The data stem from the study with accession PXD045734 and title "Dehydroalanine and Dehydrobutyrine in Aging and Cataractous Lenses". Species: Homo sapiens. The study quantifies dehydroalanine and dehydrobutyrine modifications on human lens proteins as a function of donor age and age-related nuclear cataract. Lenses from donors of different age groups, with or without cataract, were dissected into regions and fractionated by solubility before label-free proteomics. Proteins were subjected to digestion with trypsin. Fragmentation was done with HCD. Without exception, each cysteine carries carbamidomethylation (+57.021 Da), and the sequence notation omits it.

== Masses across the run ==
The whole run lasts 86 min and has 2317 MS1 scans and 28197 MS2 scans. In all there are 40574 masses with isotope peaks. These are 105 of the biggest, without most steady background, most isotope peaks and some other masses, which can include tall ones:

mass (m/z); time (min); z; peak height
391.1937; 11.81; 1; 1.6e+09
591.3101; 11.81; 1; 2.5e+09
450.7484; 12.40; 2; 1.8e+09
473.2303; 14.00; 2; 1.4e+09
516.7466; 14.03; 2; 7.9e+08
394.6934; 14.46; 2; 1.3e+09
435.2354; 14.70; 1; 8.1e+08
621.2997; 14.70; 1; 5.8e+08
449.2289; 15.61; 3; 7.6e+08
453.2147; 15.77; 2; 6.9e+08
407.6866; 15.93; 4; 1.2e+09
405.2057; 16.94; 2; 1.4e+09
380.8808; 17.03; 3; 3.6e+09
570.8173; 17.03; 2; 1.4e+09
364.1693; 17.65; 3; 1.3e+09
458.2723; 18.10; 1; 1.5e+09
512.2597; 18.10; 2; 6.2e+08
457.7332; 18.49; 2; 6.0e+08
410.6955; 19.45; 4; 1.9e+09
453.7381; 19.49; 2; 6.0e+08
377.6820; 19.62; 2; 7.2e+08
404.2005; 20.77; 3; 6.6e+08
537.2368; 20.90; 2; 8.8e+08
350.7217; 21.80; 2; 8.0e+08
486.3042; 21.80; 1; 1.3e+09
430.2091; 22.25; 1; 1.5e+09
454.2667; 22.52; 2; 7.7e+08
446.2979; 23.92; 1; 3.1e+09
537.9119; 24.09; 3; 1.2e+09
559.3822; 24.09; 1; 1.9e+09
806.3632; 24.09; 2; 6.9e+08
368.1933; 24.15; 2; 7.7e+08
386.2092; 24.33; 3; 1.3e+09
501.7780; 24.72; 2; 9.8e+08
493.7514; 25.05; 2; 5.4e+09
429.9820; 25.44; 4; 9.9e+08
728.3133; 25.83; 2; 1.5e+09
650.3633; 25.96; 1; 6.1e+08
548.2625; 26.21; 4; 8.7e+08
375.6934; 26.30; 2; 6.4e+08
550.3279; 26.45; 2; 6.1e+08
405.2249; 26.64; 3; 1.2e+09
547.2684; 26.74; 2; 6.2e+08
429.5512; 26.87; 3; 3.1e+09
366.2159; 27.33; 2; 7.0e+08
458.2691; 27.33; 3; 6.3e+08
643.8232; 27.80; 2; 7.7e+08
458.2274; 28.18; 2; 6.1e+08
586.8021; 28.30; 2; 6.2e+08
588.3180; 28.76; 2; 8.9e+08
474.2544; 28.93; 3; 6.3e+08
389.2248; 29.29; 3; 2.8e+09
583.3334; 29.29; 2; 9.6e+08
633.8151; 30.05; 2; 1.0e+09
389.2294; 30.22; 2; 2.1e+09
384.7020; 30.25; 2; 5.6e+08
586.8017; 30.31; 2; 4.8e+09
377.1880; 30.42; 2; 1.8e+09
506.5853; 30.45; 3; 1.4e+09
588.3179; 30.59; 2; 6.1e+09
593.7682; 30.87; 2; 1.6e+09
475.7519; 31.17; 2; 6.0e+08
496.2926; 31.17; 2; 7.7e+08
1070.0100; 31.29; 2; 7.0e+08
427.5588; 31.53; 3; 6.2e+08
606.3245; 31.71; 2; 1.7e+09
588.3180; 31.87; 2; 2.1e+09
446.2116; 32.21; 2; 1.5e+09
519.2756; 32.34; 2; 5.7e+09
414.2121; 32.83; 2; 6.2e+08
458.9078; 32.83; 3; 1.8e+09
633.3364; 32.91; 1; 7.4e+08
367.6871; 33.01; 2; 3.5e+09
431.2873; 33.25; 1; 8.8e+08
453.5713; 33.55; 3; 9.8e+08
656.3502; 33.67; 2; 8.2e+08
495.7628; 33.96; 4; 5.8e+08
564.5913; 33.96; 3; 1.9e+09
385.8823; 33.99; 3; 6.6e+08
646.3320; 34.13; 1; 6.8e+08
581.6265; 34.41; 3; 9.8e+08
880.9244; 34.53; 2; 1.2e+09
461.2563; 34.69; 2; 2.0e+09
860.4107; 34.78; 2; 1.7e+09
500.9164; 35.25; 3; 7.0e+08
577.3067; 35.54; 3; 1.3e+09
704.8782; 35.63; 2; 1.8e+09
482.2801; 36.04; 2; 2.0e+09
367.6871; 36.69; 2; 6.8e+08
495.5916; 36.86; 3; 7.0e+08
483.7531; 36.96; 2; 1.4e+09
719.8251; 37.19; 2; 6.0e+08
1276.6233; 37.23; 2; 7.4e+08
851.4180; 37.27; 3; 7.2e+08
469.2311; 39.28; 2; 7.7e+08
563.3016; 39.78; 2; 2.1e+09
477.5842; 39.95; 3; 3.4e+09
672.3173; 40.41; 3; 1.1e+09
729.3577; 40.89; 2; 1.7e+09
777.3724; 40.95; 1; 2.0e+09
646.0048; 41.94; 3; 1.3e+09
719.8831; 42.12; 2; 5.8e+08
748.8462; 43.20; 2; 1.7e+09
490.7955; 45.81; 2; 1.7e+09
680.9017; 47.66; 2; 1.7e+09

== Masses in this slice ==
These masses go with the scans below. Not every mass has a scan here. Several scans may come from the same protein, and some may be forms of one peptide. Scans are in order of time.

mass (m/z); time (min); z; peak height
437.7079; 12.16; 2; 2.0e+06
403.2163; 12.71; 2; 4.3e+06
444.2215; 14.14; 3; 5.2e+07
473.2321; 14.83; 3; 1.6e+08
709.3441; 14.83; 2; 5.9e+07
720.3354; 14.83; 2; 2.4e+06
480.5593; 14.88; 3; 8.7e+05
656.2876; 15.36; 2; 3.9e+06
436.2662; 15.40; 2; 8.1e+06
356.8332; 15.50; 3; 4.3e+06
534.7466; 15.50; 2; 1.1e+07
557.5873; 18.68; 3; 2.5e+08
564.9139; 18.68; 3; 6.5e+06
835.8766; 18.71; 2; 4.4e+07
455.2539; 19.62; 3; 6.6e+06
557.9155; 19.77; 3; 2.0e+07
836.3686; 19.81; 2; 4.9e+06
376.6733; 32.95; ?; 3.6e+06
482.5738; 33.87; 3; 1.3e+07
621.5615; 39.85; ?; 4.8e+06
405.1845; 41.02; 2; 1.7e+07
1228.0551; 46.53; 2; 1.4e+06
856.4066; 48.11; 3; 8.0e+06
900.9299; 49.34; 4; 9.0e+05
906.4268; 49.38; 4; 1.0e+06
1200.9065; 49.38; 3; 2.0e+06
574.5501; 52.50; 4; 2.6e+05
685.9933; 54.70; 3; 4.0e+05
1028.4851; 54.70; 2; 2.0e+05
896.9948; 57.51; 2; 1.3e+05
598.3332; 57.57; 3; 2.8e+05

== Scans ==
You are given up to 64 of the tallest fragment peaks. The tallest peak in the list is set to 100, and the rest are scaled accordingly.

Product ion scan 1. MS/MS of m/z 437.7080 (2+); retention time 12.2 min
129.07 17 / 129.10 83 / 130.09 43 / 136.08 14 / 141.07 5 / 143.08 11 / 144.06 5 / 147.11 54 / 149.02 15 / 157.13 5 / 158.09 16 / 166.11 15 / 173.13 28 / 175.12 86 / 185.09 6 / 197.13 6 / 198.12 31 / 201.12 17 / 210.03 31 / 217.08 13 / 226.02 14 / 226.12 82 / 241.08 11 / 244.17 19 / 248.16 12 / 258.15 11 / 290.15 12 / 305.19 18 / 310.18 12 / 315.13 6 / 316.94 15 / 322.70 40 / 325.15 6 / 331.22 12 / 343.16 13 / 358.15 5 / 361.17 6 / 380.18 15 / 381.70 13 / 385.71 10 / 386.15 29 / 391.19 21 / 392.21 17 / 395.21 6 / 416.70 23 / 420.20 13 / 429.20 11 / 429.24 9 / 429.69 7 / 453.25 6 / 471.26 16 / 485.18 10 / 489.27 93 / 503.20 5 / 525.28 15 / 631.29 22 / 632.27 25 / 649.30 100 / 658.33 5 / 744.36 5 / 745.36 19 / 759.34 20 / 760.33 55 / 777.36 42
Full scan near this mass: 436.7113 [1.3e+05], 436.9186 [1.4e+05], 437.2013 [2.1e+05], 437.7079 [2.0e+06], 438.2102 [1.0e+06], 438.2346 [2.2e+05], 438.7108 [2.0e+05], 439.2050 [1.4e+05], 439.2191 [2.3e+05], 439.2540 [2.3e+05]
Annotated peaks:
mz,ion
147.11,y1
248.16,y2
305.19,y3
392.21,y4
489.27,y5
649.30,y6
325.15,y6++
777.36,y7
226.12,b2
386.15,b3
129.10,y1-H2O
130.09,y1-NH3
471.26,y5-H2O
631.29,y6-H2O
632.27,y6-NH3
759.34,y7-H2O
760.33,y7-NH3
380.18,y7-H2O++
198.12,a2
358.15,a3
429.20,p-NH3++
185.09,int PS
343.16,int PSGT
Potential peptides:
- PQCPSGTK (high, 99%)

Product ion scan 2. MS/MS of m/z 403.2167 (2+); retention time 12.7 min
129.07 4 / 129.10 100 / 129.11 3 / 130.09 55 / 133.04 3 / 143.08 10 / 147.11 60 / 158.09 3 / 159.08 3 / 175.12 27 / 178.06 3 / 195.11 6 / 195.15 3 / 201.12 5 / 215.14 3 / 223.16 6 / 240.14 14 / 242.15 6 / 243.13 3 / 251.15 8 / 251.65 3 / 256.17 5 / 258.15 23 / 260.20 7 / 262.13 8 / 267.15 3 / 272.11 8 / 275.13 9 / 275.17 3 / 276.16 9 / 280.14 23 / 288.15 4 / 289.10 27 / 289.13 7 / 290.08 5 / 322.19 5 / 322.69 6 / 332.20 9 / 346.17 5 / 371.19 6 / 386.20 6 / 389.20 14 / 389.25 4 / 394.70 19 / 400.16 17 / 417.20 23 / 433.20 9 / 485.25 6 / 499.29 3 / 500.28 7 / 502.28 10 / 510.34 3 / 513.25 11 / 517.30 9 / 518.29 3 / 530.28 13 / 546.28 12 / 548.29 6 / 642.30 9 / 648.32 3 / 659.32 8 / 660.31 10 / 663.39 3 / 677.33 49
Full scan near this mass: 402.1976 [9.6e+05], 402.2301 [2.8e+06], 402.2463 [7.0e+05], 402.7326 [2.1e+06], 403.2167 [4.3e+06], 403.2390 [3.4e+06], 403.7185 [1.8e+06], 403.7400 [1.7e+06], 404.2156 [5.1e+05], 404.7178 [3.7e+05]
Annotated peaks:
mz,ion
147.11,y1
275.17,y3
517.30,y5
677.33,y6
289.13,b2
659.32,b6
129.10,y1-H2O
130.09,y1-NH3
258.15,y3-NH3
500.28,y5-NH3
660.31,y6-NH3
272.11,b2-NH3
513.25,b4-H2O
642.30,b6-NH3
394.70,p-NH3++
371.19,int IQ(+0.98)AG
133.04,imm(C(cam))
Potential peptides:
- KCIQ(+0.98)AGK (medium, 80%)

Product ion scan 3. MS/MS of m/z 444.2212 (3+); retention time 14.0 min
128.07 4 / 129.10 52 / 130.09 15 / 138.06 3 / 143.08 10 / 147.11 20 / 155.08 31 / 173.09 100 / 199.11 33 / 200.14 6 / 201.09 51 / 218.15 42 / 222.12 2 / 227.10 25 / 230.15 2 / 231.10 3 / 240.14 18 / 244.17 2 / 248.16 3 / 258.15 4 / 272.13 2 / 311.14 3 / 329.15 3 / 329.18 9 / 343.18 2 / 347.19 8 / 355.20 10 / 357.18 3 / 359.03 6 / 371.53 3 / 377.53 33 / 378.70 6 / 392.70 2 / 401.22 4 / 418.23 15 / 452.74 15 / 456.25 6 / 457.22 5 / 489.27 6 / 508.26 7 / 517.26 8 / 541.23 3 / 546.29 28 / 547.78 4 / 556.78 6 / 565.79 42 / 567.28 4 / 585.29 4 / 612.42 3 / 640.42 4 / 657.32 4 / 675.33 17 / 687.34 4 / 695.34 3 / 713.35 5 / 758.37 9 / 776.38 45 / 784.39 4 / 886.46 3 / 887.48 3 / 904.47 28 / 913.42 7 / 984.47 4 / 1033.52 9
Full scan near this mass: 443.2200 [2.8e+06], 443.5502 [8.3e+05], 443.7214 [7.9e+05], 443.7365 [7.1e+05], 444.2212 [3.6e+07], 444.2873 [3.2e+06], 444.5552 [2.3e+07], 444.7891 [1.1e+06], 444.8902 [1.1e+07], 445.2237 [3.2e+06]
Annotated peaks:
mz,ion
147.11,y1
218.15,y2
347.19,y3
418.23,y4
489.27,y5
546.29,y6
675.33,y7
776.38,y8
904.47,y9
452.74,y9++
1033.52,y10
517.26,y10++
565.79,y11++
377.53,y11+++
201.09,b2
913.42,b9
457.22,b9++
984.47,b10
129.10,y1-H2O
130.09,y1-NH3
200.14,y2-H2O
329.18,y3-H2O
657.32,y7-H2O
758.37,y8-H2O
508.26,y10-H2O++
556.78,y11-H2O++
173.09,a2
143.08,int AA
199.11,int EP-CO
227.10,int EP
230.15,int KT
231.10,int TE
240.14,int EK-H2O
258.15,int EK
272.13,int AAE
329.15,int EGAA
355.20,int PEK
456.25,int PEKT
585.29,int PEKTE
Potential peptides:
- AEPEKTEGAAEAK (high, 99%)

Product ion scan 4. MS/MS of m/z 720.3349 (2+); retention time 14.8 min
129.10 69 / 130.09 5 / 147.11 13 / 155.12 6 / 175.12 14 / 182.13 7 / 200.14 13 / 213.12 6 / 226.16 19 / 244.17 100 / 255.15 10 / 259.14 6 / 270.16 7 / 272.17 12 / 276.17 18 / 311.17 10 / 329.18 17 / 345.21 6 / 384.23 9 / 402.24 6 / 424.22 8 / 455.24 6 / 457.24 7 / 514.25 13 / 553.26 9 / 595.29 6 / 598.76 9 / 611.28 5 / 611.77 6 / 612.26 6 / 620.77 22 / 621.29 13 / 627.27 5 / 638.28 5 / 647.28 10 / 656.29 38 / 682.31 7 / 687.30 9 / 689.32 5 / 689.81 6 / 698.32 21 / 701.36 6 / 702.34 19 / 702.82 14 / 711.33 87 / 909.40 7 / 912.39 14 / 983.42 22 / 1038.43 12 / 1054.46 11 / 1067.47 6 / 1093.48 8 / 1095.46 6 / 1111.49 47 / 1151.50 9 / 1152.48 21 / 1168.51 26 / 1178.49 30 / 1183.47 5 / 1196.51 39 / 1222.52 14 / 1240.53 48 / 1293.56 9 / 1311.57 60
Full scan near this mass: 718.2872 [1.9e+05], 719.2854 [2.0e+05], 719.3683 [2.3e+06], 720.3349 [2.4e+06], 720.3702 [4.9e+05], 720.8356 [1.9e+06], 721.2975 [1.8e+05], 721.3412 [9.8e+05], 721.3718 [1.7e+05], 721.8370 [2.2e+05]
Annotated peaks:
mz,ion
147.11,y1
244.17,y2
345.21,y3
402.24,y4
912.39,y8
983.42,y9
1054.46,y10
1111.49,y11
1240.53,y12
620.77,y12++
1311.57,y13
656.29,y13++
200.14,b2
329.18,b3
457.24,b5
909.40,b9
1038.43,b10
1095.46,b11
1196.51,b12
598.76,b12++
1293.56,b13
647.28,b13++
129.10,y1-H2O
130.09,y1-NH3
226.16,y2-H2O
384.23,y4-H2O
514.25,y5-NH3
1093.48,y11-H2O
1222.52,y12-H2O
611.77,y12-H2O++
612.26,y12-NH3++
182.13,b2-H2O
311.17,b3-H2O
1178.49,b12-H2O
638.28,b13-H2O++
1067.47,a11
1168.51,a12
711.33,p-H2O++
Potential peptides:
- KAEGAATEEEGTPK and a sodium ion in place of a proton (+21.982 Da), position not fixed by the fragments (fairly high, 90%)

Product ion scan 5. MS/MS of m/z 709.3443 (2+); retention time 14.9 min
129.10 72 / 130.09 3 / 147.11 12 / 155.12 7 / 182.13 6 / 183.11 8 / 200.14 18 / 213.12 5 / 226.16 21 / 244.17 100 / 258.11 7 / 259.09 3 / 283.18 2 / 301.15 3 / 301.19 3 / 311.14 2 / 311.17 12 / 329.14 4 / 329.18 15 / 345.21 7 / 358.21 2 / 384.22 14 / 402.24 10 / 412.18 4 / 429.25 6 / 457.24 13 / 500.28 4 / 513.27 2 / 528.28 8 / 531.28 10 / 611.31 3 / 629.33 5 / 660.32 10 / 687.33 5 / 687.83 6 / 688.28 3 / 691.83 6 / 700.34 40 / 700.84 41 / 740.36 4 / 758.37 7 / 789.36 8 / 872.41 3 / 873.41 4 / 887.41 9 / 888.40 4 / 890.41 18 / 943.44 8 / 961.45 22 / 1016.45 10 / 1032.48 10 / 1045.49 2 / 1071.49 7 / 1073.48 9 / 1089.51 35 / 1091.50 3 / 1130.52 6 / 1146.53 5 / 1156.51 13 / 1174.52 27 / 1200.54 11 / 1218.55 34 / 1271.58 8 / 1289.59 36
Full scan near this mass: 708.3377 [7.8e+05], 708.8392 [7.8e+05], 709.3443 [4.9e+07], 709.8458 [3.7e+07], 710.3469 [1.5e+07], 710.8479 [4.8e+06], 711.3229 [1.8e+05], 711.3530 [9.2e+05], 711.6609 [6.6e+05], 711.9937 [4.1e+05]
Relative to scan 4, the neutral mass is about 21.98 Da lighter. Recurring here: scan 4's b2, b3, b5, y1, y2, y3 and y4. Moved by the same mass: scan 4's b9 to 887.41, b10 to 1016.45, b11 to 1073.48, b12 to 1174.52, b13 to 1271.58.
Annotated peaks:
mz,ion
147.11,y1
244.17,y2
345.21,y3
402.24,y4
531.28,y5
660.32,y6
789.36,y7
890.41,y8
961.45,y9
1032.48,y10
1089.51,y11
1218.55,y12
1289.59,y13
200.14,b2
329.18,b3
457.24,b5
528.28,b6
629.33,b7
758.37,b8
887.41,b9
1016.45,b10
1073.48,b11
1174.52,b12
1271.58,b13
129.10,y1-H2O
130.09,y1-NH3
226.16,y2-H2O
384.22,y4-H2O
513.27,y5-H2O
872.41,y8-H2O
943.44,y9-H2O
1071.49,y11-H2O
1200.54,y12-H2O
182.13,b2-H2O
183.11,b2-NH3
311.17,b3-H2O
611.31,b7-H2O
740.36,b8-H2O
1156.51,b12-H2O
301.19,a3
429.25,a5
500.28,a6
1146.53,a12
700.34,p-H2O++
700.84,p-NH3++
258.11,int AEG
259.09,int EE
301.15,int GAAT
329.14,int AEGA
Potential peptides:
- KAEGAATEEEGTPK (high, 99%)

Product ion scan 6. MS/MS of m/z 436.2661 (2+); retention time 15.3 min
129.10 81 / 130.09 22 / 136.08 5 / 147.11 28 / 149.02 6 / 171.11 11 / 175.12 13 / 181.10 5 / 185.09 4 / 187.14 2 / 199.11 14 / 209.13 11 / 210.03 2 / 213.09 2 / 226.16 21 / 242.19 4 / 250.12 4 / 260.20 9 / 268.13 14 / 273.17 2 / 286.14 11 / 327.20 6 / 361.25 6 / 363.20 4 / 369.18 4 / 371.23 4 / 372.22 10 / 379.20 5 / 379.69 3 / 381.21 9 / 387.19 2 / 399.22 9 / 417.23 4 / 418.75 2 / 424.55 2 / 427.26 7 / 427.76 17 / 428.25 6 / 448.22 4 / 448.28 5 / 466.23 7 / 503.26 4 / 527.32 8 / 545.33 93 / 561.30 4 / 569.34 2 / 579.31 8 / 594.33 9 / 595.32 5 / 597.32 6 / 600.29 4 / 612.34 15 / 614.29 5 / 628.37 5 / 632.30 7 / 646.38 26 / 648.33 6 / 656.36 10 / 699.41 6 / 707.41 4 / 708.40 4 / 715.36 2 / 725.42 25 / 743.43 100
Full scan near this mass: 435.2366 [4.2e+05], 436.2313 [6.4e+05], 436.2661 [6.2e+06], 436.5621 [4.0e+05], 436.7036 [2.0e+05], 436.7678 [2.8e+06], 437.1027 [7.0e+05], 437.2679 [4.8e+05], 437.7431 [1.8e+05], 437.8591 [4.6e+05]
Annotated peaks:
mz,ion
147.11,y1
260.20,y2
361.25,y3
448.28,y4
545.33,y5
273.17,y5++
646.38,y6
743.43,y7
372.22,y7++
226.16,b2
327.20,b3
612.34,b6
725.42,b7
129.10,y1-H2O
130.09,y1-NH3
242.19,y2-H2O
527.32,y5-H2O
628.37,y6-H2O
209.13,b2-NH3
594.33,b6-H2O
707.41,b7-H2O
708.40,b7-NH3
427.26,p-H2O++
427.76,p-NH3++
171.11,int PT-CO
181.10,int PT-H2O
185.09,int PS
199.11,int PT
268.13,int TPS-H2O
286.14,int TPS
387.19,int TPST
399.22,int PSTL
597.32,int PTPSTL
Potential peptides:
- KPTPSTLK (high, 99%)

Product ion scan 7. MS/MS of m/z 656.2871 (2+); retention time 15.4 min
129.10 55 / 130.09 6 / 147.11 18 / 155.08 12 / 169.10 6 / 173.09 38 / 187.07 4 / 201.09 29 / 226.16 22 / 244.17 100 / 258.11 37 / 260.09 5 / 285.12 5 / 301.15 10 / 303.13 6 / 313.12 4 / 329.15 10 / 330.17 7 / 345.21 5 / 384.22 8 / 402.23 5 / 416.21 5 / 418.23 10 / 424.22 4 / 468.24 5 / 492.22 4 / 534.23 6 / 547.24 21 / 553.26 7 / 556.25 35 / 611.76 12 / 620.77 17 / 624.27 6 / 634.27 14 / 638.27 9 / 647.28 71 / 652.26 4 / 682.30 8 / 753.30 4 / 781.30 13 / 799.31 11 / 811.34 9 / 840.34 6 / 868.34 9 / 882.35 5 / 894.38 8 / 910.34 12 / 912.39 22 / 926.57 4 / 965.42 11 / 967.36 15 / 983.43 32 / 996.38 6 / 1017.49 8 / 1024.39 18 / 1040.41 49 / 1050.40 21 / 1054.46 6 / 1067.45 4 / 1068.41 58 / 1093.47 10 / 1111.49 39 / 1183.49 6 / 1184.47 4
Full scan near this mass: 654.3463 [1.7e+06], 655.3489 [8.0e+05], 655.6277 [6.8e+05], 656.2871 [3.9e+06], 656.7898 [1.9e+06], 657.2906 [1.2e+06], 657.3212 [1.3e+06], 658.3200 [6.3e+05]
Relative to scan 4, the neutral mass is about 128.10 Da lighter. Shared peaks include that scan's y2, y3, y4, y8, y9, y10, y11 and y12++. Shifted by that mass: scan 4's b3 to 201.09 (b2 here), b5 to 329.15 (b4 here), b9 to 781.30 (b8 here), b10 to 910.34 (b9 here), b11 to 967.36 (b10 here).
Annotated peaks:
mz,ion
147.11,y1
244.17,y2
345.21,y3
402.23,y4
811.34,y7
912.39,y8
983.43,y9
492.22,y9++
1054.46,y10
1111.49,y11
556.25,y11++
620.77,y12++
201.09,b2
258.11,b3
329.15,b4
652.26,b7
781.30,b8
910.34,b9
967.36,b10
1068.41,b11
129.10,y1-H2O
130.09,y1-NH3
226.16,y2-H2O
384.22,y4-H2O
894.38,y8-H2O
965.42,y9-H2O
1093.47,y11-H2O
547.24,y11-H2O++
611.76,y12-H2O++
1050.40,b11-H2O
173.09,a2
301.15,a4
624.27,a7
753.30,a8
882.35,a9
1040.41,a11
647.28,p-H2O++
187.07,int EG
Potential peptides:
- AEGAATEEEGTPK with a sodium ion in place of a proton (+21.982 Da) (unlocalised) (fairly high, 90%)

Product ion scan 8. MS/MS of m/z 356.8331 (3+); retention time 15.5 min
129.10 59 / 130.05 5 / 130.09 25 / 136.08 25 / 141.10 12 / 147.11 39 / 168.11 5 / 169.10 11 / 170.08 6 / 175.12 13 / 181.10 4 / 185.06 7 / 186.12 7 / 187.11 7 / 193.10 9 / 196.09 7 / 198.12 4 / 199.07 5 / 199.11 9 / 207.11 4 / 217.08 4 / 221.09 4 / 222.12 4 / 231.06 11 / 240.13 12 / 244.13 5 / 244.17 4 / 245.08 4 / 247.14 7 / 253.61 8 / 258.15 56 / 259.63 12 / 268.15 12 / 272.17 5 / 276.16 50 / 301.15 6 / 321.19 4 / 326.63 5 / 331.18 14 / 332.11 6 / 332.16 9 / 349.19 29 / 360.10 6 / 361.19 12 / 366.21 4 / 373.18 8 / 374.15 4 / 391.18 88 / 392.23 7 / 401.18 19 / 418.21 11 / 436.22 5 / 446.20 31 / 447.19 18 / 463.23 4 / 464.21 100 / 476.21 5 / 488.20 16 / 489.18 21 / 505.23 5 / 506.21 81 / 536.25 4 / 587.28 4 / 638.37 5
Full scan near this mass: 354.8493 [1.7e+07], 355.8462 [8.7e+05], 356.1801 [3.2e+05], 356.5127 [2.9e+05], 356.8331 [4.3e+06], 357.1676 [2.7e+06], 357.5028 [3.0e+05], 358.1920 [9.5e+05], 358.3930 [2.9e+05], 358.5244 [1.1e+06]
Annotated peaks:
mz,ion
147.11,y1
276.16,y2
391.18,y3
196.09,y3++
506.21,y4
253.61,y4++
186.12,b2
349.19,b3
464.21,b4
129.10,y1-H2O
130.09,y1-NH3
258.15,y2-H2O
488.20,y4-H2O
489.18,y4-NH3
168.11,b2-H2O
169.10,b2-NH3
331.18,b3-H2O
332.16,b3-NH3
446.20,b4-H2O
447.19,b4-NH3
321.19,a3
436.22,a4
193.10,int GY-CO
217.08,int DE-CO
221.09,int GY
231.06,int N(+0.98)D
245.08,int DE
360.10,int N(+0.98)DE
136.08,imm(Y)
Potential peptides:
- KGYN(+0.98)VN(+0.98)DEK (high, 98%)

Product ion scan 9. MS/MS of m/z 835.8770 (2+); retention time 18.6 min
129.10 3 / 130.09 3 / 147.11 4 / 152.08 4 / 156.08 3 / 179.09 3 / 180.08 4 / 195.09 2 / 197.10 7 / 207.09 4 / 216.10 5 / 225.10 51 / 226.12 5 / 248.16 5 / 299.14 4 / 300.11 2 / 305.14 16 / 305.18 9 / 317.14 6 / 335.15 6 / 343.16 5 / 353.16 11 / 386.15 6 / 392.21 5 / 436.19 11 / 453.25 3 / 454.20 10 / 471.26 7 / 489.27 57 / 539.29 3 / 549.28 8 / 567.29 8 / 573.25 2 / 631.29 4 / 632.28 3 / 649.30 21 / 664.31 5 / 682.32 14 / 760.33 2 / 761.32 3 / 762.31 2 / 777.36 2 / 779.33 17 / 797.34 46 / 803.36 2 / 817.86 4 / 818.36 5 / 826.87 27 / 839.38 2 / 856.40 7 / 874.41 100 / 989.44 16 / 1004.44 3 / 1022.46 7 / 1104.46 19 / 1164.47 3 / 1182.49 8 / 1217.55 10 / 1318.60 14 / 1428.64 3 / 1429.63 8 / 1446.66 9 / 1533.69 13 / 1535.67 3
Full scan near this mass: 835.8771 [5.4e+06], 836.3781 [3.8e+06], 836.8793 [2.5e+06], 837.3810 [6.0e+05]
Relative to scan 1, the neutral mass is about 796.34 Da heavier. The peaks in common include scan 1's y1, y2, y3, y4, y5, y6 and y7. Shifted by that mass: that scan's b2 to 1022.46 (b9 here), b3 to 1182.49 (b10 here).
Annotated peaks:
mz,ion
147.11,y1
248.16,y2
305.18,y3
392.21,y4
489.27,y5
649.30,y6
777.36,y7
874.41,y8
989.44,y9
1104.46,y10
1217.55,y11
1318.60,y12
1446.66,y13
1533.69,y14
225.10,b2
353.16,b3
454.20,b4
567.29,b5
682.32,b6
797.34,b7
1022.46,b9
1182.49,b10
129.10,y1-H2O
130.09,y1-NH3
471.26,y5-H2O
631.29,y6-H2O
632.28,y6-NH3
760.33,y7-NH3
856.40,y8-H2O
1428.64,y13-H2O
1429.63,y13-NH3
207.09,b2-H2O
335.15,b3-H2O
436.19,b4-H2O
549.28,b5-H2O
664.31,b6-H2O
779.33,b7-H2O
1004.44,b9-H2O
1164.47,b10-H2O
197.10,a2
539.29,a5
826.87,p-H2O++
216.10,int SQ
226.12,int PQ
343.16,int PSGT
386.15,int PQC
Potential peptides:
- HSQTIDDPQCPSGTK (high, 99%)

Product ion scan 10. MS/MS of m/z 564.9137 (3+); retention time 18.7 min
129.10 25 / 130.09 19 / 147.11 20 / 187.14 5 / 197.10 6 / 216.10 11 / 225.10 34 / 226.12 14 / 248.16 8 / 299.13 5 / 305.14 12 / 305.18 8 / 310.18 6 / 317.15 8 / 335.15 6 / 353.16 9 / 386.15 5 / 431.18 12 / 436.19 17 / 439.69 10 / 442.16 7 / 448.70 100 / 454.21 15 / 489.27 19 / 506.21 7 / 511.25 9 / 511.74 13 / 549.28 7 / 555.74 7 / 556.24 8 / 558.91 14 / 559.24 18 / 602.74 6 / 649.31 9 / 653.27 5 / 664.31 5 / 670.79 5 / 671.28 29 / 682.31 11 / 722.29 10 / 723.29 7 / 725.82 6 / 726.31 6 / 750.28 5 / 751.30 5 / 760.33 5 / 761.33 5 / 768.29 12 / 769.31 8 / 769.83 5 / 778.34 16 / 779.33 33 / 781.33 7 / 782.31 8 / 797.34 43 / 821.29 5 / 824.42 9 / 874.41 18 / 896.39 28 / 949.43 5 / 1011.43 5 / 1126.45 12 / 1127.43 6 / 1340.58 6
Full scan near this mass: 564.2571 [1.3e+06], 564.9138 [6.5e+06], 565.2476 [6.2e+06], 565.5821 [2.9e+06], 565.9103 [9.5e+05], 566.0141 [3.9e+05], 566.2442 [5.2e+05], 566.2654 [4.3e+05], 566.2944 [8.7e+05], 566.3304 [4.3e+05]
Annotated peaks: no ion series assigned
Potential peptides: unknown

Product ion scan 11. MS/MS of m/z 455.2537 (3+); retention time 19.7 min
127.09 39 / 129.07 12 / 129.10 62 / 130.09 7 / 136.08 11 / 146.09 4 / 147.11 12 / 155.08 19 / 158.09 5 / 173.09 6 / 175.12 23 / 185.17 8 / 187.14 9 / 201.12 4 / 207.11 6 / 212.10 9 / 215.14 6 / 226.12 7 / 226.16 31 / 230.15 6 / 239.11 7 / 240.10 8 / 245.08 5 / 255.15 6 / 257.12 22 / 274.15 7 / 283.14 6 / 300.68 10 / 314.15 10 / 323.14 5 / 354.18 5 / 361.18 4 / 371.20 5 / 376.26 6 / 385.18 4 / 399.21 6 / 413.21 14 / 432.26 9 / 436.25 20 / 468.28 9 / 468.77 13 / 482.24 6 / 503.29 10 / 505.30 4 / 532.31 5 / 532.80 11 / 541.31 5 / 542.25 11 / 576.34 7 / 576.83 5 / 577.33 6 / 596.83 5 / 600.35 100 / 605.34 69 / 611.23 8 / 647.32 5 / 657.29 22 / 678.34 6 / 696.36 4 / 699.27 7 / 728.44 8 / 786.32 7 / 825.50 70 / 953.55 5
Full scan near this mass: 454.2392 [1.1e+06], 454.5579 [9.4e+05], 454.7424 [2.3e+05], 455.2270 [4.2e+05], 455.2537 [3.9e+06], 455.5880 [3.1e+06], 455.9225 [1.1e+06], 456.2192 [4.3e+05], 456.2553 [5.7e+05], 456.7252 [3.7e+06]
Annotated peaks:
mz,ion
175.12,y1
432.26,y4
503.29,y5
600.35,y6
300.68,y6++
728.44,y7
825.50,y8
953.55,y9
541.31,y10++
576.83,y11++
605.34,y12++
436.25,y13+++
155.08,b2
212.10,b3
283.14,b4
158.09,y1-NH3
468.28,y9-H2O++
468.77,y9-NH3++
532.31,y10-H2O++
532.80,y10-NH3++
596.83,y12-NH3++
127.09,a2
255.15,a4
129.07,int GA
201.12,int SL
226.12,int QP
226.16,int PK
257.12,int QQ
354.18,int QQP
385.18,int GAQQ
482.24,int PGAQQ
577.33,y11++ isotope
Potential peptides:
- GPGAQQPKPASLGR (high, 99%)

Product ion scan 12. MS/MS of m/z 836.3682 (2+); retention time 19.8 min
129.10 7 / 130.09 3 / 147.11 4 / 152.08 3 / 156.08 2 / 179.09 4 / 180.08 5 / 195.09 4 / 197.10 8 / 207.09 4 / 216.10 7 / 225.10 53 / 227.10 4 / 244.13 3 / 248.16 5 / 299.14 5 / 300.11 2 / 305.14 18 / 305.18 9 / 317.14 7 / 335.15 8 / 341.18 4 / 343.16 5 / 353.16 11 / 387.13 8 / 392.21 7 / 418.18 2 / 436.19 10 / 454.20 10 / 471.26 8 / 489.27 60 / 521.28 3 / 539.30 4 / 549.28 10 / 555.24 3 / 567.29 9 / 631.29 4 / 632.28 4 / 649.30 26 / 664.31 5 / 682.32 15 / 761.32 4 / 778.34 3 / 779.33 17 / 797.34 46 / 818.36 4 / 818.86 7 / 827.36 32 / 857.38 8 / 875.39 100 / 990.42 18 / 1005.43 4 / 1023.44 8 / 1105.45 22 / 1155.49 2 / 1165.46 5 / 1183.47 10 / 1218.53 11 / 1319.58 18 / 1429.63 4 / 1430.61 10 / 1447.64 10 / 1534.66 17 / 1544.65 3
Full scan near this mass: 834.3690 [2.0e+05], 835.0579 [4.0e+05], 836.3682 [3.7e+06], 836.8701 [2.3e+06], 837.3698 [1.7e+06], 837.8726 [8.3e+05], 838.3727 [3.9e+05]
Relative to scan 9, this peptide measures about 0.98 Da heavier. Shared peaks include that scan's b6, b7, y1, y2, y3, y4, y5 and y6. Shifted by that mass: that scan's b9 to 1023.44, b10 to 1183.47, y7 to 778.34, y8 to 875.39, y9 to 990.42.
Annotated peaks:
mz,ion
147.11,y1
248.16,y2
305.18,y3
392.21,y4
489.27,y5
649.30,y6
778.34,y7
875.39,y8
990.42,y9
1105.45,y10
1218.53,y11
1319.58,y12
1447.64,y13
1534.66,y14
225.10,b2
353.16,b3
454.20,b4
567.29,b5
682.32,b6
797.34,b7
1023.44,b9
1183.47,b10
129.10,y1-H2O
130.09,y1-NH3
471.26,y5-H2O
631.29,y6-H2O
632.28,y6-NH3
857.38,y8-H2O
1429.63,y13-H2O
1430.61,y13-NH3
207.09,b2-H2O
335.15,b3-H2O
436.19,b4-H2O
549.28,b5-H2O
664.31,b6-H2O
779.33,b7-H2O
1005.43,b9-H2O
1165.46,b10-H2O
197.10,a2
539.30,a5
827.36,p-H2O++
216.10,int SQ
227.10,int PQ(+0.98)
343.16,int PSGT
387.13,int PQ(+0.98)C
Potential peptides:
- HSQTIDDPQ(+0.98)CPSGTK (high, 99%)

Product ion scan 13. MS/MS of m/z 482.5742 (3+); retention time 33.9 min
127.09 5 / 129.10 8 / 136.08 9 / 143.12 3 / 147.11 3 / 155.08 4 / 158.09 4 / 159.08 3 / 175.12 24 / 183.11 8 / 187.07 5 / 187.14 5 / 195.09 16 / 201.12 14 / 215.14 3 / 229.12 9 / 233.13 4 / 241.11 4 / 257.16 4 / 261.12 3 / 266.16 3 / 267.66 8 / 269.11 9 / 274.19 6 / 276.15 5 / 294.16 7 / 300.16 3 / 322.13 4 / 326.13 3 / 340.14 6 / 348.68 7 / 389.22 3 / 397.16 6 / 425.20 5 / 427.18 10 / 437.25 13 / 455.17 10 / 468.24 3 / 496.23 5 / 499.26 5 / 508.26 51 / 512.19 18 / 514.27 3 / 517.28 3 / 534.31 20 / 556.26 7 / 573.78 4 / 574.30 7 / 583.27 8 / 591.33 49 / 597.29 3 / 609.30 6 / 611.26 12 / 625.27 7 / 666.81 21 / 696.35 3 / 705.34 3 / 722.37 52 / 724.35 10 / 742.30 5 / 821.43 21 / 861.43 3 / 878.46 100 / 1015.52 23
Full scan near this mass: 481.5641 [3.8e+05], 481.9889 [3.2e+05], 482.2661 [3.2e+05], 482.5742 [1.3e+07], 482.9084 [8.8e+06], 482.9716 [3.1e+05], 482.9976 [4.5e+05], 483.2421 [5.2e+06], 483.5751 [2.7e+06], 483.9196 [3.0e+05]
Annotated peaks:
mz,ion
175.12,y1
274.19,y2
437.25,y3
534.31,y4
267.66,y4++
591.33,y5
722.37,y6
821.43,y7
878.46,y8
1015.52,y9
508.26,y9++
573.78,y10++
609.30,y11++
666.81,y12++
229.12,b2
300.16,b3
158.09,y1-NH3
257.16,y2-NH3
517.28,y4-NH3
574.30,y5-NH3
705.34,y6-NH3
861.43,y8-NH3
201.12,a2
127.09,int GP-CO
155.08,int GP
159.08,int DA-CO
187.07,int DA
195.09,int HG
233.13,int PY-CO
241.11,int MH-CO
261.12,int PY
269.11,int MH
294.16,int HGV
326.13,int MHG
340.14,int AMH
425.20,int MHGV
455.17,int DAMH
136.08,imm(Y)
Potential peptides:
- IDAMHGVMGPYVR (high, 99%)

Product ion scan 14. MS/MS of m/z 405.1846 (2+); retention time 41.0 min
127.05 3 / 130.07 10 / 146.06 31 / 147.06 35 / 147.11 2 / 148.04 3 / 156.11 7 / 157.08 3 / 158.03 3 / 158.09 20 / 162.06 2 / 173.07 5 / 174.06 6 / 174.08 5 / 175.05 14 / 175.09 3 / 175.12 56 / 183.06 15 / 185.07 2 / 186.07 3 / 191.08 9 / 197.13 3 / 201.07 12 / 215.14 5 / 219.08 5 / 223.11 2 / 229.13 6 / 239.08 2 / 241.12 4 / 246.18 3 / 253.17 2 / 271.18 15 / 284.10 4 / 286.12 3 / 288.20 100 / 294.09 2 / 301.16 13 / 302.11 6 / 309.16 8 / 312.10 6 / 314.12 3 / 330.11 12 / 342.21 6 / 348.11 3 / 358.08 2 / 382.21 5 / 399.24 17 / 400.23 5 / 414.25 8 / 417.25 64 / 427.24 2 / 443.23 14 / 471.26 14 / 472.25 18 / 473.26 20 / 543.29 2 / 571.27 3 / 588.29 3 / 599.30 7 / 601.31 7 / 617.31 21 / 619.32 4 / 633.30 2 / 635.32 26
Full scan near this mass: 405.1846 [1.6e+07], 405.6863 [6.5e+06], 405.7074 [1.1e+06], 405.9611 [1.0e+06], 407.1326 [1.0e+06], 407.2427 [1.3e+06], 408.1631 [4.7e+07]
Annotated peaks: no ion series assigned
Potential peptides: no confident match

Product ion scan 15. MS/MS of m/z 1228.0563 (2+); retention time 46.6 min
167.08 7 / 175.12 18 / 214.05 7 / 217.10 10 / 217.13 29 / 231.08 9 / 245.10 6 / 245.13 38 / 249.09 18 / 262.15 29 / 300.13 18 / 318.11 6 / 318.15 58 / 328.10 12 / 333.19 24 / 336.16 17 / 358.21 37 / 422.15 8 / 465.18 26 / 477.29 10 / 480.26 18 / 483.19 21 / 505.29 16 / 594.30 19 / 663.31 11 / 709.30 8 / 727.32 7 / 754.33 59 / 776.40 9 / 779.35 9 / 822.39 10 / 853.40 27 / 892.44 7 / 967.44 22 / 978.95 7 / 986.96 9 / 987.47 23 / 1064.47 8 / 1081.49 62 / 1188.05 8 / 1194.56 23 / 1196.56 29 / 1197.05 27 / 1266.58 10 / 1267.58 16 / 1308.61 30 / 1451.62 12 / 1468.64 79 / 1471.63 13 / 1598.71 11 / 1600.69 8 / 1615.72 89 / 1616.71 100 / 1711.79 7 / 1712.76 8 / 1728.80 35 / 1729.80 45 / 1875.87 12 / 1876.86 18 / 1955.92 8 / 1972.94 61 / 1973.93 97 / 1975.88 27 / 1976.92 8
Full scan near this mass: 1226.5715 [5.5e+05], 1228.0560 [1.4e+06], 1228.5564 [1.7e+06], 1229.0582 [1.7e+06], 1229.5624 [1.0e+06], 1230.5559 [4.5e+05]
Annotated peaks:
mz,ion
175.12,y1
262.15,y2
333.19,y3
480.26,y4
594.30,y5
754.33,y6
853.40,y7
967.44,y8
1081.49,y9
1194.56,y10
1308.61,y11
1468.64,y12
1615.72,y13
1728.80,y14
1875.87,y15
1972.94,y16
986.96,y16++
336.16,b3
483.19,b4
727.32,b6
987.47,b8
1975.88,b16
245.13,y2-NH3
1064.47,y9-NH3
1451.62,y12-NH3
217.10,b2-H2O
318.15,b3-H2O
465.18,b4-H2O
663.31,b6-CH4SO
709.30,b6-H2O
776.40,b7-CH4SO
822.39,b7-H2O
1471.63,b12-NH3
231.08,int TM(+15.99)-H2O
245.10,int M(+15.99)P
249.09,int TM(+15.99)
358.21,int PFL
422.15,int FCN
505.29,int PFLF
779.35,int PFLFCN
1616.71,y13 isotope
1729.80,y14 isotope
1876.86,y15 isotope
1973.93,y16 isotope
Potential peptides:
- FSTM(+15.99)PFLFCNINNVCNFASR (high, 99%)

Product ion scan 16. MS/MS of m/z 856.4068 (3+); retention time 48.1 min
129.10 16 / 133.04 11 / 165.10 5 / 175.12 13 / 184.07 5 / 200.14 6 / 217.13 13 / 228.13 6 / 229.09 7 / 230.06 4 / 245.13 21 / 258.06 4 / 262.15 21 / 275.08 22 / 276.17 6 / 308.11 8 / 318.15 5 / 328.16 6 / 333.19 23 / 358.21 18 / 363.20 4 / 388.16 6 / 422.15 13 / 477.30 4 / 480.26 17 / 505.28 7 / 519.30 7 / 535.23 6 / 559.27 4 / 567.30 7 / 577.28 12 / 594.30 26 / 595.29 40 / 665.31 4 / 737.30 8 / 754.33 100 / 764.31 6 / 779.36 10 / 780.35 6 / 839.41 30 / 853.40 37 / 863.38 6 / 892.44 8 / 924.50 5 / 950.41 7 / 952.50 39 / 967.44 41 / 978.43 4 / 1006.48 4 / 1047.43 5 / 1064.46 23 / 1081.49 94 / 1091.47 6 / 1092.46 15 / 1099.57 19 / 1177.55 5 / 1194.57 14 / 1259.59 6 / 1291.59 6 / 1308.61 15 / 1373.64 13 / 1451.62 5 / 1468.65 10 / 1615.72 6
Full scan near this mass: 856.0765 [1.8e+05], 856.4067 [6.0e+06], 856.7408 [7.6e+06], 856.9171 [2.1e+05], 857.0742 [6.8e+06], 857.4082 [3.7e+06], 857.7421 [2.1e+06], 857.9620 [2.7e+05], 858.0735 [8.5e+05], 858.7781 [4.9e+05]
Compared with scan 15, this peptide measures about 112.10 Da heavier. The peaks in common include that scan's y6, y7, y8, y9, y10, y11, y12 and y13. Moved by the same mass: scan 15's b4 to 595.29 (b5 here), b6 to 839.41 (b7 here), b8 to 1099.57 (b9 here).
Annotated peaks:
mz,ion
175.12,y1
262.15,y2
333.19,y3
480.26,y4
594.30,y5
754.33,y6
853.40,y7
967.44,y8
1081.49,y9
1194.57,y10
1308.61,y11
1468.65,y12
1615.72,y13
276.17,b2
363.20,b3
595.29,b5
839.41,b7
952.50,b8
1099.57,b9
1259.59,b10
1373.64,b11
737.30,y6-NH3
1064.46,y9-NH3
1177.55,y10-NH3
1291.59,y11-NH3
1451.62,y12-NH3
577.28,b5-H2O
567.30,a5
924.50,a8
200.14,int NI-CO
217.13,int PF-CO
228.13,int NI
229.09,int NN
245.13,int PF
275.08,int CN
308.11,int FC
328.16,int NNV
358.21,int PFL
388.16,int CNI
422.15,int FCN
505.28,int PFLF
535.23,int LFCN
665.31,int PFLFC
779.36,int PFLFCN
133.04,imm(C(cam))
Potential peptides:
- KFSTMPFLFCNINNVCNFASR (high, 99%)

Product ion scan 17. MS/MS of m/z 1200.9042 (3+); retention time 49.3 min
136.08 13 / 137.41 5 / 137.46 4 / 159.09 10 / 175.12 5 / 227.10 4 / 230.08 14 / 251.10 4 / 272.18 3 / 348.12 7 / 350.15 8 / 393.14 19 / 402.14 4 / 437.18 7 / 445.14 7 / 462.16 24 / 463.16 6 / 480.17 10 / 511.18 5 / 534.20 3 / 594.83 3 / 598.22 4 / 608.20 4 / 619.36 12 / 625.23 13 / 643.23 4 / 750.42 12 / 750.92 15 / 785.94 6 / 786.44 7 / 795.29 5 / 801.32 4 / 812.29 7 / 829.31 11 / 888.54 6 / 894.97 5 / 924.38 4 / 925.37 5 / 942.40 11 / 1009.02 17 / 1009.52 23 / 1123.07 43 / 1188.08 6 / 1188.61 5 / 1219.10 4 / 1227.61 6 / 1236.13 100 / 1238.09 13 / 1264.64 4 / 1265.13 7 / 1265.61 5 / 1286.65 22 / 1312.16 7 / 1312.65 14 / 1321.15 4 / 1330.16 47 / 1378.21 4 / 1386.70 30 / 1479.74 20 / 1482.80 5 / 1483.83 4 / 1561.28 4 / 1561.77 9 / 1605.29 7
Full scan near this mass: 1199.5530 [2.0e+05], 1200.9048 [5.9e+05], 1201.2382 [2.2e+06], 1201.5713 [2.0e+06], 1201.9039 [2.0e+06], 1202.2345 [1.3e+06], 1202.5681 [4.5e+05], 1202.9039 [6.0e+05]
Annotated peaks:
mz,ion
175.12,y1
619.36,y5
888.54,y7
594.83,y10++
750.42,y13++
785.94,y14++
894.97,y16++
1009.02,y18++
1123.07,y20++
1236.13,y22++
1286.65,y23++
1330.16,y24++
1386.70,y25++
1479.74,y26++
1561.28,y27++
230.08,b2
393.14,b3
480.17,b4
643.23,b5
829.31,b6
942.40,b7
1482.80,y13-NH3
1227.61,y22-NH3++
1321.15,y24-H2O++
462.16,b4-H2O
625.23,b5-H2O
812.29,b6-NH3
924.38,b7-H2O
925.37,b7-NH3
801.32,a6
227.10,int PE
251.10,int YS
350.15,int YW
437.18,int SYW
136.08,imm(Y)
159.09,imm(W)
750.92,y13++ isotope
786.44,y14++ isotope
1009.52,y18++ isotope
Potential peptides:
- NDYSYWLSTPEPMPMSMAPITGENIRPFISR (high, 99%)

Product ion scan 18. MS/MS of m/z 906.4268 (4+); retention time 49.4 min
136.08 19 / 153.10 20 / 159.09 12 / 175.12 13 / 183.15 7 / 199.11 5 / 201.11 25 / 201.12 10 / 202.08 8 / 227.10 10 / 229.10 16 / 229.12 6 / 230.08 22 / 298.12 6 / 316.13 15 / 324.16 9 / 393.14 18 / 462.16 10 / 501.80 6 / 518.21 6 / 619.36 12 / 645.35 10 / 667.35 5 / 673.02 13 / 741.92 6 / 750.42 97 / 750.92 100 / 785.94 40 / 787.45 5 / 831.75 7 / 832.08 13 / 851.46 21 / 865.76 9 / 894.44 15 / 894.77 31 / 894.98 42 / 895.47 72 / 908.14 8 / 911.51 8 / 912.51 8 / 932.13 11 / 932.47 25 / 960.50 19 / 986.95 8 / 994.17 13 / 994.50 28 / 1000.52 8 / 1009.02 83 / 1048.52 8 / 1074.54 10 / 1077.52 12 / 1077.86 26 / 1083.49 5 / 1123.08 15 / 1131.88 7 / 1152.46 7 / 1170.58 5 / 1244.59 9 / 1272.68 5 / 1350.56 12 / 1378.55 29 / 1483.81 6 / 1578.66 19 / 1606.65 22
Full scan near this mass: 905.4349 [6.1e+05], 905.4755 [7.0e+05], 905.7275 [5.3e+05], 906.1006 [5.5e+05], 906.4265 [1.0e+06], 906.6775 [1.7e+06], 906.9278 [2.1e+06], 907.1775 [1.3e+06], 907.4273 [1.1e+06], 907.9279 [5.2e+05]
Relative to scan 17, the neutral mass is about 21.99 Da heavier. Recurring here: scan 17's b3, y1, y5, y13++, y14++, y16++, y18++ and y20++.
Annotated peaks:
mz,ion
175.12,y1
619.36,y5
501.80,y8++
645.35,y11++
750.42,y13++
785.94,y14++
851.46,y15++
894.98,y16++
960.50,y17++
1009.02,y18++
673.02,y18+++
1074.54,y19++
1123.08,y20++
831.75,y22+++
894.44,y24+++
932.13,y25+++
1048.52,y27+++
1077.52,y28+++
1131.88,y29+++
230.08,b2
393.14,b3
1378.55,b11
1606.65,b13
1272.68,y11-NH3
741.92,y13-NH3++
1000.52,y18-NH3++
462.16,b4-H2O
202.08,a2
1350.56,a11
1578.66,a13
199.11,int TP
201.11,int PM-CO
201.12,int LS
229.10,int PM
298.12,int PMS-H2O
316.13,int PMS
518.21,int PMSMA
136.08,imm(Y)
159.09,imm(W)
750.92,y13++ isotope
832.08,y22+++ isotope
894.77,y24+++ isotope
895.47,y16++ isotope
932.47,y25+++ isotope
1077.86,y28+++ isotope
Potential peptides:
- NDYSYWLSTPEPMPMSMAPITGENIRPFISR with a sodium ion in place of a proton (+21.982 Da); the site is not settled (fairly high, 90%)

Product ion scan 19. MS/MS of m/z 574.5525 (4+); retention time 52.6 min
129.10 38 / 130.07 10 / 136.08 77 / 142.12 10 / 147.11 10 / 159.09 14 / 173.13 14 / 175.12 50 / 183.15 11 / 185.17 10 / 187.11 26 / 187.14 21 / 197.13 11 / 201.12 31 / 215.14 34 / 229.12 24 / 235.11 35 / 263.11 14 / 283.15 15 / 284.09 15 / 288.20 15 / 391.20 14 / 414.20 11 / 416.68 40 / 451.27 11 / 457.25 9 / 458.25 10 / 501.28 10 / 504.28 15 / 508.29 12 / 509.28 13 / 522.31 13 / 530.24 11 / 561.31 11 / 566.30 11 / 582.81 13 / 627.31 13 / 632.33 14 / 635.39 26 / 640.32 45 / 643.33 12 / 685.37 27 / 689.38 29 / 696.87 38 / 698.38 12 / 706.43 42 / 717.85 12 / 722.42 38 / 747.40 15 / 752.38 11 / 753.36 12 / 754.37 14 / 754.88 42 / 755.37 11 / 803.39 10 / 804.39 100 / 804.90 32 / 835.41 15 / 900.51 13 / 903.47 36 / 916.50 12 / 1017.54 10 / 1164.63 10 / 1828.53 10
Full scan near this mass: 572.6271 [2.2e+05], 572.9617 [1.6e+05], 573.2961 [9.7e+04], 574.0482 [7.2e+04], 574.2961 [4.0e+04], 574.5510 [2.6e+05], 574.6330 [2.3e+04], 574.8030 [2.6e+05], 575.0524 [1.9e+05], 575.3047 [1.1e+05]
Annotated peaks:
mz,ion
175.12,y1
451.27,y3
522.31,y4
635.39,y5
706.43,y6
916.50,y8
1017.54,y9
509.28,y9++
1164.63,y10
582.81,y10++
640.32,y11++
696.87,y12++
391.20,b3
504.28,b4
561.31,b5
689.38,b6
804.39,b7
903.47,b8
566.30,b10++
201.12,int DL-CO
229.12,int DL
235.11,int FD-CO
263.11,int FD
414.20,int DLGQ
136.08,imm(Y)
Potential peptides:
- KFDLGQDVIDFTGH(+15.99)ALALYR (medium, 70%)

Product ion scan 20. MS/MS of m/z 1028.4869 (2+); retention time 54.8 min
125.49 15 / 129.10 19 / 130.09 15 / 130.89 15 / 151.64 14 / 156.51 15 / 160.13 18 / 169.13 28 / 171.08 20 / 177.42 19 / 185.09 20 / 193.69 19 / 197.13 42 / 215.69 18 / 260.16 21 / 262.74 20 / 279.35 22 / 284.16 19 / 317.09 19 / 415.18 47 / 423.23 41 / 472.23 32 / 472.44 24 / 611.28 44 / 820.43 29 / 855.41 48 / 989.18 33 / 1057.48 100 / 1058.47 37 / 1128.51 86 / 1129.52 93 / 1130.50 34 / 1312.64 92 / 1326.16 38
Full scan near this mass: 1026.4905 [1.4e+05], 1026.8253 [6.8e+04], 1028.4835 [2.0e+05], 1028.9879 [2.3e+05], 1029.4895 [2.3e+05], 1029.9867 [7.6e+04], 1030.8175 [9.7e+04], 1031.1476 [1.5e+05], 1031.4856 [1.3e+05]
Annotated peaks:
mz,ion
423.23,y3
611.28,y5
855.41,y7
1057.48,y9
1128.51,y10
1312.64,y12
197.13,b2
284.16,b3
129.10,y1-H2O
130.09,y1-NH3
169.13,a2
185.09,int PS
415.18,int PSTE
1129.52,y10 isotope
Potential peptides:
- VPSTETEALASN(+0.98)LMGMFEK (fairly high, 90%)

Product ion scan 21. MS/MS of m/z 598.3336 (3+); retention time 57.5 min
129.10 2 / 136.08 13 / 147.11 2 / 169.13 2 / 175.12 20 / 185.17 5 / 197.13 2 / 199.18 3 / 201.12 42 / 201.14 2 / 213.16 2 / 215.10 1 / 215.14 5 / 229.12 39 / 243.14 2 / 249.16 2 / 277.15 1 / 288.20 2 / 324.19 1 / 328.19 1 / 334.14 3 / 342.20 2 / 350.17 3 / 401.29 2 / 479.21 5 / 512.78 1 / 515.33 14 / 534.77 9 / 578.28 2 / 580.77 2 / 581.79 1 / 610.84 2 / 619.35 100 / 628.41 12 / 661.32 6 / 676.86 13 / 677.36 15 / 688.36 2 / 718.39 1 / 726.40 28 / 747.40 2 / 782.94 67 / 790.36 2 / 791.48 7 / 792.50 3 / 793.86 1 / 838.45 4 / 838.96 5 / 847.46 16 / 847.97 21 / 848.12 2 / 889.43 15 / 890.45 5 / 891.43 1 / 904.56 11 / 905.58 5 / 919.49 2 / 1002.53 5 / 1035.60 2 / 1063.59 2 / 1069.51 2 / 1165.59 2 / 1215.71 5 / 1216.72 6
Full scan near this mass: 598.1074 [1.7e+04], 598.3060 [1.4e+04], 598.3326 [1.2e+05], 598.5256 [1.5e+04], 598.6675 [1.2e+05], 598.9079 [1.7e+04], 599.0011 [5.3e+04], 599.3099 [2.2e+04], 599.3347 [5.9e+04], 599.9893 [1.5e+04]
Annotated peaks:
mz,ion
175.12,y1
288.20,y2
401.29,y3
515.33,y4
628.41,y5
791.48,y6
904.56,y7
1215.71,y10
676.86,y11++
726.40,y12++
782.94,y13++
847.46,y14++
229.12,b2
342.20,b3
578.28,b5
889.43,b8
1165.59,b10
838.45,y14-H2O++
838.96,y14-NH3++
324.19,b3-H2O
201.12,a2
169.13,int PV-CO
185.17,int IV-CO
197.13,int PV
213.16,int IV
215.10,int VD
215.14,int EI-CO
243.14,int EI
249.16,int IY-CO
277.15,int IY
334.14,int VD(+21.98)P
350.17,int IVD(+21.98)
479.21,int EIVD(+21.98)
136.08,imm(Y)
677.36,y11++ isotope
847.97,y14++ isotope
1216.72,y10 isotope
Potential peptides:
- VEIVDPVDIYLNLLR with a sodium ion in place of a proton (+21.982 Da) (unlocalised) (fairly high, 90%)

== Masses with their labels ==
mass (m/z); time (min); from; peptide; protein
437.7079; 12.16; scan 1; PQCPSGTK; COL4A1
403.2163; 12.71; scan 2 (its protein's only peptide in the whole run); KCIQ(+0.98)AGK (uncertain); PLA2R1, if the peptide is right (rests on one peptide)
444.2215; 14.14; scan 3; AEPEKTEGAAEAK; BASP1
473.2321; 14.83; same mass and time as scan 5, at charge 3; KAEGAATEEEGTPK; BASP1
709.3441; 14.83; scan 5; KAEGAATEEEGTPK; BASP1
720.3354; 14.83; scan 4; KAEGAATEEEGTPK with a sodium ion in place of a proton (+21.982 Da); the site is not settled; BASP1
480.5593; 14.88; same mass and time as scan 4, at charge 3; KAEGAATEEEGTPK, carrying a sodium ion in place of a proton (+21.982 Da) at an undetermined site; BASP1
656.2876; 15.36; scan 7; AEGAATEEEGTPK with a sodium ion in place of a proton (+21.982 Da); the site is not settled; BASP1
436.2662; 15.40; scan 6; KPTPSTLK; COL4A1
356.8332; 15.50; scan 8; KGYN(+0.98)VN(+0.98)DEK; BASP1
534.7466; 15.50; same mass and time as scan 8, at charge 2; KGYN(+0.98)VN(+0.98)DEK; BASP1
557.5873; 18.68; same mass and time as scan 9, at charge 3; HSQTIDDPQCPSGTK; COL4A1
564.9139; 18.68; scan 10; unassigned; -
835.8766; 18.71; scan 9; HSQTIDDPQCPSGTK; COL4A1
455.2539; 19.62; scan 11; GPGAQQPKPASLGR; SPNS2
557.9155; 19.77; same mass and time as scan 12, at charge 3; HSQTIDDPQ(+0.98)CPSGTK; COL4A1
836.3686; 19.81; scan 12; HSQTIDDPQ(+0.98)CPSGTK; COL4A1
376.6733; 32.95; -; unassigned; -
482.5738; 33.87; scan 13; IDAMHGVMGPYVR; PGM5
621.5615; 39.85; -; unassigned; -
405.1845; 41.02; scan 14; unassigned; -
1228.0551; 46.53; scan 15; FSTM(+15.99)PFLFCNINNVCNFASR; COL4A1
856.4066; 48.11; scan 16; KFSTMPFLFCNINNVCNFASR; COL4A1
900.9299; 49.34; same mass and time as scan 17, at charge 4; NDYSYWLSTPEPMPMSMAPITGENIRPFISR; COL4A1
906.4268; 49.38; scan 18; NDYSYWLSTPEPMPMSMAPITGENIRPFISR with a sodium ion in place of a proton (+21.982 Da); the site is not settled; COL4A1
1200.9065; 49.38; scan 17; NDYSYWLSTPEPMPMSMAPITGENIRPFISR; COL4A1
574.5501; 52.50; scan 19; KFDLGQDVIDFTGH(+15.99)ALALYR (uncertain); GDI1 (or a close relative), if the peptide is right
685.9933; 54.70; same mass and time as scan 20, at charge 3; VPSTETEALASN(+0.98)LMGMFEK; GDI1
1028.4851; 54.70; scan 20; VPSTETEALASN(+0.98)LMGMFEK; GDI1
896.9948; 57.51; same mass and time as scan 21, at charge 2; VEIVDPVDIYLNLLR with a sodium ion in place of a proton (+21.982 Da); the site is not settled; PGM5
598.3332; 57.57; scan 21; VEIVDPVDIYLNLLR with a sodium ion in place of a proton (+21.982 Da) (unlocalised); PGM5

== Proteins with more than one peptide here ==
- Scans 1, 6, 9, 12, 15, 16, 17 and 18: 6 peptides of Collagen alpha-1(IV) chain (COL4A1, P02462). These scans cover residues 1451-1465, 1496-1547 and 1644-1651 of its 1669 residues.
- Scans 3, 4, 5, 7 and 8: 4 peptides of Brain acid soluble protein 1 (BASP1, P80723). These scans cover residues 10-18, 25-38 and 85-97 of its 227 residues.
- Scans 13 and 21: 2 peptides of Phosphoglucomutase-like protein 5 (PGM5, Q15124). These scans cover residues 191-205 and 227-239 of its 567 residues.